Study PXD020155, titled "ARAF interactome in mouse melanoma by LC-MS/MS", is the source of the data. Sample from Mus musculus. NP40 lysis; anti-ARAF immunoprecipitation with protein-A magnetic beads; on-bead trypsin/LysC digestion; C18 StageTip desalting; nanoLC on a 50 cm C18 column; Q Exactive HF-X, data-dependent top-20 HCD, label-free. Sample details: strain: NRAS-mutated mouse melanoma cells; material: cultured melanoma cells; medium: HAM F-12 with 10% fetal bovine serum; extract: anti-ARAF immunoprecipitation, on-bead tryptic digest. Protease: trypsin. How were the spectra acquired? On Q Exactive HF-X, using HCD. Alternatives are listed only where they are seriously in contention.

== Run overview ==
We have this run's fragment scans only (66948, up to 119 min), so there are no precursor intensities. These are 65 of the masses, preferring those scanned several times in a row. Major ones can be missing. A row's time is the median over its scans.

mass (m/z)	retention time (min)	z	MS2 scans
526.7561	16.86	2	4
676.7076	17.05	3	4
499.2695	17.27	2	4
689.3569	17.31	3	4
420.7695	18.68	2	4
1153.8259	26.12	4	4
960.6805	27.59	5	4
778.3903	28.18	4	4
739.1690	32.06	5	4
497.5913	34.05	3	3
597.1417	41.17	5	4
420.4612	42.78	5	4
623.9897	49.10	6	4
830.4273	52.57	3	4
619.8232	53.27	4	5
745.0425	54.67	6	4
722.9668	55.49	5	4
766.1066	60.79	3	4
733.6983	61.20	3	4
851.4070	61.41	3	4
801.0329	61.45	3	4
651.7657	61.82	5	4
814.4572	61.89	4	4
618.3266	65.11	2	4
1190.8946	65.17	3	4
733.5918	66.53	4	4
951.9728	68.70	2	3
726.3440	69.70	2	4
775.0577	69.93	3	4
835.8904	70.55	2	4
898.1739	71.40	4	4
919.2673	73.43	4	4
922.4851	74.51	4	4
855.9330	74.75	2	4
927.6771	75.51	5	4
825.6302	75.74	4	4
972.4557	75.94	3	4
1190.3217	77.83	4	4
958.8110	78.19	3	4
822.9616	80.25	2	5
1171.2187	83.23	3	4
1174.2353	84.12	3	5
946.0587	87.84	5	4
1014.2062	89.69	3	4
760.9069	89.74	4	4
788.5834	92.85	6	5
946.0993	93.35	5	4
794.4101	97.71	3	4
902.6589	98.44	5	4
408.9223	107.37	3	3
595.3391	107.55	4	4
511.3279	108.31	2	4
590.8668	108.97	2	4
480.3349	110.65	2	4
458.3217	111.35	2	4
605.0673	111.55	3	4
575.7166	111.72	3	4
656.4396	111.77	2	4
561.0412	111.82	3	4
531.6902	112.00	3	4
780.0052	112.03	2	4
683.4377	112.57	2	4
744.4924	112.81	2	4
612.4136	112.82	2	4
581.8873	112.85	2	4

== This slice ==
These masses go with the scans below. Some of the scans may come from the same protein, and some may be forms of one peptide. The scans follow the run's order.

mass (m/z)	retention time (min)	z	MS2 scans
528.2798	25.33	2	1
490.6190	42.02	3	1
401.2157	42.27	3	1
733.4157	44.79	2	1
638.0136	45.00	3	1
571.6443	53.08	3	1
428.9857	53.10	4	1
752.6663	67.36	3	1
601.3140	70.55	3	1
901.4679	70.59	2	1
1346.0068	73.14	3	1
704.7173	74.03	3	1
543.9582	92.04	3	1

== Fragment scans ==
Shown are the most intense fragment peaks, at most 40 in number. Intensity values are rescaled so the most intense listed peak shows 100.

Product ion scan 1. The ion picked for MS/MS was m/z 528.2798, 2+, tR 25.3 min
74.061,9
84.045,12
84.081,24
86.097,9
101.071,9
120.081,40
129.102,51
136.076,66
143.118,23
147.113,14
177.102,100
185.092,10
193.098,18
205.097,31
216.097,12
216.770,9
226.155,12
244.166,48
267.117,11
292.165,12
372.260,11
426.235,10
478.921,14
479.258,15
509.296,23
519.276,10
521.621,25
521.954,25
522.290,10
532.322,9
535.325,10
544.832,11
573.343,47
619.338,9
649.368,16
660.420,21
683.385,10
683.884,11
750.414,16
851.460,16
Top candidate: GFTTNYKPK [0.99]
Fragment matches: {"74.061": "T immonium", "84.081": "K-17 immonium", "120.081": "F immonium", "129.102": "y1-18", "136.076": "Y immonium", "147.113": "y1", "177.102": "a2", "205.097": "b2", "216.097": "int. TN", "226.155": "y2-18", "244.166": "y2", "292.165": "int. YK", "372.260": "y3", "426.235": "y7(2+)", "519.276": "prec-18(2+)", "535.325": "y4", "649.368": "y5", "750.414": "y6", "851.460": "y7"}

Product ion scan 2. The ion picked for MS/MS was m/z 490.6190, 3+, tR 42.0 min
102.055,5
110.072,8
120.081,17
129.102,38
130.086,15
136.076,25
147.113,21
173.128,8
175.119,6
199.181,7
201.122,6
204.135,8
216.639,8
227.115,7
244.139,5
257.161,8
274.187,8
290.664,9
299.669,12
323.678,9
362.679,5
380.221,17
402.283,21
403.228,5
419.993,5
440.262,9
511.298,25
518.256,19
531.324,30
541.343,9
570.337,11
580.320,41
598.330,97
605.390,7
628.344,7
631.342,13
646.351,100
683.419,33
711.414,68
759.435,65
Top candidate: SRPVASILDEVRK [0.99]
Fragment matches: {"102.055": "E immonium", "129.102": "y1-18", "130.086": "y1-17", "147.113": "y1", "173.128": "int. SI-28", "201.122": "int. SI", "227.115": "b2-17", "244.139": "b2", "257.161": "y4-18(2+)", "290.664": "b6-18(2+)", "299.669": "b6(2+)", "323.678": "y5(2+)", "380.221": "y6(2+)", "402.283": "y3", "440.262": "b4", "511.298": "b5", "531.324": "y4", "570.337": "a6", "580.320": "b6-18", "598.330": "b6", "628.344": "y5-18", "646.351": "y5", "683.419": "a7", "711.414": "b7", "759.435": "y6"}

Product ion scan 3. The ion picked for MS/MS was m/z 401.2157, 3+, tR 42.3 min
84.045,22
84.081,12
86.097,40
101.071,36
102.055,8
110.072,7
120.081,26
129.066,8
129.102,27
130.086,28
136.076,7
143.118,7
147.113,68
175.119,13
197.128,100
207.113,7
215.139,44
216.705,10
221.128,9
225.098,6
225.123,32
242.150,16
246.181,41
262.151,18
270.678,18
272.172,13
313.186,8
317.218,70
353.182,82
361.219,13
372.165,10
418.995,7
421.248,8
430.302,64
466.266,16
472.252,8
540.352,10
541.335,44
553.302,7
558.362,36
Top candidate: FSHLLDQVSR [0.90]
Fragment matches: {"84.045": "Q-17 immonium", "86.097": "L/I immonium", "101.071": "Q immonium", "110.072": "H immonium", "120.081": "F immonium", "175.119": "y1", "207.113": "a2", "262.151": "y2", "361.219": "y3", "372.165": "b3", "472.252": "y4-17"}

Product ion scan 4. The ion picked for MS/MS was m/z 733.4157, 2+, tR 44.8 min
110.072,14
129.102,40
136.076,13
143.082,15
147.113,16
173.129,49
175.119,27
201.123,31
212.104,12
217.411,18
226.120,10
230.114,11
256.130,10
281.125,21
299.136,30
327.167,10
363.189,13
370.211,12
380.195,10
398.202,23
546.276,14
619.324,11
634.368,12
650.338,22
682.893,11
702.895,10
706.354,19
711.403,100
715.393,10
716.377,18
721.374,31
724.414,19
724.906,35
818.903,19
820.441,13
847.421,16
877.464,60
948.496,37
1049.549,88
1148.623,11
Top candidate: TPGPGAQSALRALAR [0.90]
Fragment matches: {"175.119": "y1", "256.130": "b3", "634.368": "y13(2+)", "682.893": "y14(2+)", "724.414": "prec-18(2+)", "724.906": "prec-17(2+)"}
Further peaks fit a co-eluting peptide: AASSVTAGVASSLSEK (2+, m/z 732.88): b2 143.082, y1 147.113, b3 230.114, y3 363.189, y6 650.338, y7 721.374, y8 820.441, y9 877.464, y10 948.496, y11 1049.549, y12 1148.623

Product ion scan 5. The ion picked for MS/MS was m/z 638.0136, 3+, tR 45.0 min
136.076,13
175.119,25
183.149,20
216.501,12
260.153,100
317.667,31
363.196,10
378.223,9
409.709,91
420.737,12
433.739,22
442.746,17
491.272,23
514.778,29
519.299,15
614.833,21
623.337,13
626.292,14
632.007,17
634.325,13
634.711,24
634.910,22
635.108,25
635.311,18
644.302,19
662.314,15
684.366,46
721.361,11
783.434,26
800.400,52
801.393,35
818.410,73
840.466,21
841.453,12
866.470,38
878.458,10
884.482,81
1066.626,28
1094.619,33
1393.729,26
Top candidate: IGRIEDVTPIPSDSTRR [0.99]
Fragment matches: {"175.119": "y1", "260.153": "y4(2+)", "317.667": "y5(2+)", "409.709": "y7(2+)", "433.739": "b8-18(2+)", "442.746": "b8(2+)", "491.272": "b9(2+)", "514.778": "y9(2+)", "519.299": "y4", "614.833": "y11(2+)", "632.007": "prec-18(3+)", "634.325": "y5", "644.302": "int. PSDSTR", "684.366": "b6", "721.361": "y6", "783.434": "b7", "800.400": "y7-18", "818.410": "y7", "866.470": "b8-18", "884.482": "b8", "1066.626": "a10", "1094.619": "b10", "1393.729": "b13"}

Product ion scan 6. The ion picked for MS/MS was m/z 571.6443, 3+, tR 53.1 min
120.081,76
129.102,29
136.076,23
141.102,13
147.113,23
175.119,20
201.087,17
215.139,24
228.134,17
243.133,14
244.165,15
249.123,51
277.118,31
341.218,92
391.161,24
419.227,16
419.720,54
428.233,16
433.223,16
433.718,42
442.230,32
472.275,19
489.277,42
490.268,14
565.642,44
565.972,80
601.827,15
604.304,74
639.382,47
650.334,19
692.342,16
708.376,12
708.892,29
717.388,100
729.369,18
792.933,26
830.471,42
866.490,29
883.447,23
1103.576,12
Top candidate: QGGLRFSHLLDQVSR [0.90]
Fragment matches: {"120.081": "F immonium", "175.119": "y1", "228.134": "int. QV", "433.223": "b8-18(2+)", "433.718": "b8-17(2+)", "442.230": "b8(2+)", "489.277": "y4", "565.642": "prec-18(3+)", "565.972": "prec-17(3+)", "604.304": "y5", "717.388": "y6", "729.369": "b7-17", "792.933": "y14(2+)", "830.471": "y7", "883.447": "b8"}

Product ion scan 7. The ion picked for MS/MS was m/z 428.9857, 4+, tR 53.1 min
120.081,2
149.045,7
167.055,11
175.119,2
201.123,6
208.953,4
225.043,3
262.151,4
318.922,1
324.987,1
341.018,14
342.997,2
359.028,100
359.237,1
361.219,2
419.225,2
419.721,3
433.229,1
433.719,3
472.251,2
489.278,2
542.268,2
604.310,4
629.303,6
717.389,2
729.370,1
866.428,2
Same neutral mass as scan 6, in a different charge state and at about the same time. The peaks in common include scan 6's y1, y4, y5 and y6.
Top candidate: QGGLRFSHLLDQVSR [0.90]
Fragment matches: {"120.081": "F immonium", "175.119": "y1", "262.151": "y2", "361.219": "y3", "433.229": "b8-18(2+)", "433.719": "b8-17(2+)", "472.251": "y4-17", "489.278": "y4", "604.310": "y5", "717.389": "y6", "729.370": "b7-17", "866.428": "b8-17"}

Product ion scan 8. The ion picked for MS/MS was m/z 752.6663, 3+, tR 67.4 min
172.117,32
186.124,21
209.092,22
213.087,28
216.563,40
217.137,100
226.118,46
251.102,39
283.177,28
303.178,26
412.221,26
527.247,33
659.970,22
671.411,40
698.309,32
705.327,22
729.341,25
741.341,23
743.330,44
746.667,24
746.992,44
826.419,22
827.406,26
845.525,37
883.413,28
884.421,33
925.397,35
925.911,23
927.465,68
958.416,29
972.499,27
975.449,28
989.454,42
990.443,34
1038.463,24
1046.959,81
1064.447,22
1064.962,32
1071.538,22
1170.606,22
Top candidate: KDYTQVDYLINGMYADSEM [0.30]
Fragment matches: {"226.118": "b2-18", "746.667": "prec-18(3+)", "746.992": "prec-17(3+)", "989.454": "b17(2+)"}

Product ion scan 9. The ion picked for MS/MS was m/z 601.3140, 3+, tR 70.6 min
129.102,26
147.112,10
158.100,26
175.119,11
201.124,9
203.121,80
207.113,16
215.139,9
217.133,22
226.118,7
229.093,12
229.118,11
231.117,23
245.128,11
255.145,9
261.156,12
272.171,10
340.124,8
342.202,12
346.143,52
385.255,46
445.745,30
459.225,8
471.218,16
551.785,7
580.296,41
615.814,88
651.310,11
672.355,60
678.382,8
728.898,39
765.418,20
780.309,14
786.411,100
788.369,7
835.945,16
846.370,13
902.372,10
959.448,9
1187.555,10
Top candidate: MVDLLAGPDAYRDLPR [0.99]
Fragment matches: {"175.119": "y1", "201.124": "int. DL-28", "203.121": "a2", "226.118": "int. AGP", "229.118": "int. DL", "231.117": "b2", "255.145": "y2-17", "272.171": "y2", "342.202": "int. DLL", "346.143": "b3", "385.255": "y3", "445.745": "y7(2+)", "459.225": "b4", "551.785": "y9(2+)", "580.296": "y10(2+)", "615.814": "y11(2+)", "672.355": "y12(2+)", "728.898": "y13(2+)", "786.411": "y14(2+)", "835.945": "y15(2+)"}

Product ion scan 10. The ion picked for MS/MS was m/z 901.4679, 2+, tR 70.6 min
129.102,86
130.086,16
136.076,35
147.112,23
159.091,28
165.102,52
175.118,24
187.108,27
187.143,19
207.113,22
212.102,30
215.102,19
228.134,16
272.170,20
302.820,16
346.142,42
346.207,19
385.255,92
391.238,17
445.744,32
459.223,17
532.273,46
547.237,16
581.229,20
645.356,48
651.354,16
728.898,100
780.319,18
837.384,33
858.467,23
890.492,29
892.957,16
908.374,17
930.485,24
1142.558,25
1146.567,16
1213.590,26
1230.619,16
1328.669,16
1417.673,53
The same neutral mass as scan 9, in a different charge state and at about the same time. Shared peaks include that scan's b3, b4, y1, y2, y3 and y13(2+).
Top candidate: MVDLLAGPDAYRDLPR [0.99]
Fragment matches: {"136.076": "Y immonium", "175.118": "y1", "187.108": "int. VD-28", "215.102": "int. VD", "272.170": "y2", "346.142": "b3", "385.255": "y3", "459.223": "b4", "728.898": "y13(2+)", "892.957": "prec-17(2+)", "1142.558": "y10-17", "1213.590": "y11-17", "1230.619": "y11", "1417.673": "b13"}

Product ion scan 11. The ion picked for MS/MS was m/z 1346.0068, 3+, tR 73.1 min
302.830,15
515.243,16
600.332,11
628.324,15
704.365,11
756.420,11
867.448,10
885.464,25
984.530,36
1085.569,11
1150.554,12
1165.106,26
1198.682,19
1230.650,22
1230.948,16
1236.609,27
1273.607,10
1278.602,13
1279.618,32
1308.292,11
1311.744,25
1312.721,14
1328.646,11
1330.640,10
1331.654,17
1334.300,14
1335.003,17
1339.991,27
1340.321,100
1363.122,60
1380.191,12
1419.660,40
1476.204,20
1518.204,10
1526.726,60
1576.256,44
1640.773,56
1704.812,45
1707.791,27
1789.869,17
Top candidate: LSEQGLKEVTLLGQNVNSFRDNSEVQFNNAGSANLSR [0.90]
Fragment matches: {"515.243": "b5", "600.332": "a6", "628.324": "b6", "704.365": "y7", "756.420": "b7", "867.448": "b8-18", "885.464": "b8", "984.530": "b9", "1085.569": "b10", "1150.554": "y11", "1165.106": "b21(2+)", "1198.682": "b11", "1278.602": "y12", "1311.744": "b12", "1339.991": "prec-18(3+)", "1340.321": "prec-17(3+)", "1363.122": "y25(2+)", "1419.660": "y26(2+)", "1476.204": "y27(2+)", "1518.204": "y28-17(2+)", "1526.726": "y28(2+)", "1576.256": "y29(2+)", "1640.773": "y30(2+)", "1704.812": "y31(2+)", "1707.791": "y16", "1789.869": "y33(2+)"}

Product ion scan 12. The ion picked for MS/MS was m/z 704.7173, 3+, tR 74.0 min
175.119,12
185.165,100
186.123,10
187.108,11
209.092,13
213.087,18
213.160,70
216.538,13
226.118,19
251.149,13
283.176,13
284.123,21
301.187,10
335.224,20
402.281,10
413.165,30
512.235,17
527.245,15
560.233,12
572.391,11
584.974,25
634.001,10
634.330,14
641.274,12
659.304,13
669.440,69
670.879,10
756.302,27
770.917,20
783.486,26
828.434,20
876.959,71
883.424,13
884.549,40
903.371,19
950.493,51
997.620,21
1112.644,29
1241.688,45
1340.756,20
Top candidate: VIFPDAEVEDITNPGLKVR [0.99]
Fragment matches: {"175.119": "y1", "185.165": "a2", "213.087": "int. PD", "213.160": "b2", "284.123": "int. PDA", "335.224": "y6(2+)", "402.281": "y3", "413.165": "int. PDAE", "512.235": "int. PDAEV", "572.391": "y5", "584.974": "y16(3+)", "634.001": "y17(3+)", "634.330": "y17(3+) M+1", "641.274": "int. PDAEVE", "669.440": "y6", "670.879": "y12(2+)", "770.917": "y14(2+)", "783.486": "y7", "828.434": "y15(2+)", "876.959": "y16(2+)", "950.493": "y17(2+)", "997.620": "y9", "1112.644": "y10", "1241.688": "y11", "1340.756": "y12"}

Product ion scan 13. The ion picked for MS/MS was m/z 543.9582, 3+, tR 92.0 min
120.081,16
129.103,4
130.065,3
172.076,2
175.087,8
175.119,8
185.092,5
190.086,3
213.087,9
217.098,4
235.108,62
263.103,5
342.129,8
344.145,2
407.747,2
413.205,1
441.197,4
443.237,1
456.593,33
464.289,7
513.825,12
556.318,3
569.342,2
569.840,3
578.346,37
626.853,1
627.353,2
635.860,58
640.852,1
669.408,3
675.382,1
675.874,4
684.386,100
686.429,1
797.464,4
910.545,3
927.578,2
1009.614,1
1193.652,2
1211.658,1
Top candidate: DFPDEVLQLIRER [0.99]
Fragment matches: {"120.081": "F immonium", "175.119": "y1", "185.092": "int. PD-28", "213.087": "int. PD", "235.108": "a2", "263.103": "b2", "342.129": "int. PDE", "344.145": "int. DEV", "407.747": "y6(2+)", "441.197": "int. PDEV", "443.237": "y3-17", "456.593": "y11(3+)", "464.289": "y7(2+)", "513.825": "y8(2+)", "556.318": "y4-17", "569.342": "y9-18(2+)", "569.840": "y9-18(2+) M+1", "578.346": "y9(2+)", "626.853": "y10-18(2+)", "635.860": "y10(2+)", "669.408": "y5-17", "675.382": "y11-18(2+)", "675.874": "y11-17(2+)", "684.386": "y11(2+)", "686.429": "y5", "797.464": "y6-17", "910.545": "y7-17", "927.578": "y7", "1009.614": "y8-17"}

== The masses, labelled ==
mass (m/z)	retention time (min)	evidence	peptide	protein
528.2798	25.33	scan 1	GFTTNYKPK	Cdk5rap1
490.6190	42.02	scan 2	SRPVASILDEVRK	Cdk5rap1
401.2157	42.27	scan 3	FSHLLDQVSR	Cdk5rap1
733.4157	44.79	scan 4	TPGPGAQSALRALAR	Rps14
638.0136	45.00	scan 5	IGRIEDVTPIPSDSTRR	Rps14
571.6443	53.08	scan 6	QGGLRFSHLLDQVSR	Cdk5rap1
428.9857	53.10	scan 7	QGGLRFSHLLDQVSR	Cdk5rap1
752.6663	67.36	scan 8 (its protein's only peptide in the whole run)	KDYTQVDYLINGMYADSEM (only a guess)	Uncharacterized protein C11orf24 homolog (Q9D8N1), if the peptide is right (rests on one peptide)
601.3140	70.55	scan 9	MVDLLAGPDAYRDLPR	Cdk5rap1
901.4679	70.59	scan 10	MVDLLAGPDAYRDLPR	Cdk5rap1
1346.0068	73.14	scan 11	LSEQGLKEVTLLGQNVNSFRDNSEVQFNNAGSANLSR	Cdk5rap1
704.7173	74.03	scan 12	VIFPDAEVEDITNPGLKVR	Cdk5rap1
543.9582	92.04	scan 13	DFPDEVLQLIRER	Cdk5rap1

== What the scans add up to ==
- Scans 1, 2, 3, 6, 7, 9, 10, 11, 12 and 13: 8 peptides of Mitochondrial tRNA methylthiotransferase CDK5RAP1 (Cdk5rap1, Q8BTW8). These scans cover residues 197-212, 275-348, 364-376 and 532-550 of its 588 residues.
- Scans 4 and 5: 2 peptides of Small ribosomal subunit protein uS11 (Rps14, P62264). These scans cover residues 107-121 and 126-142 of its 151 residues.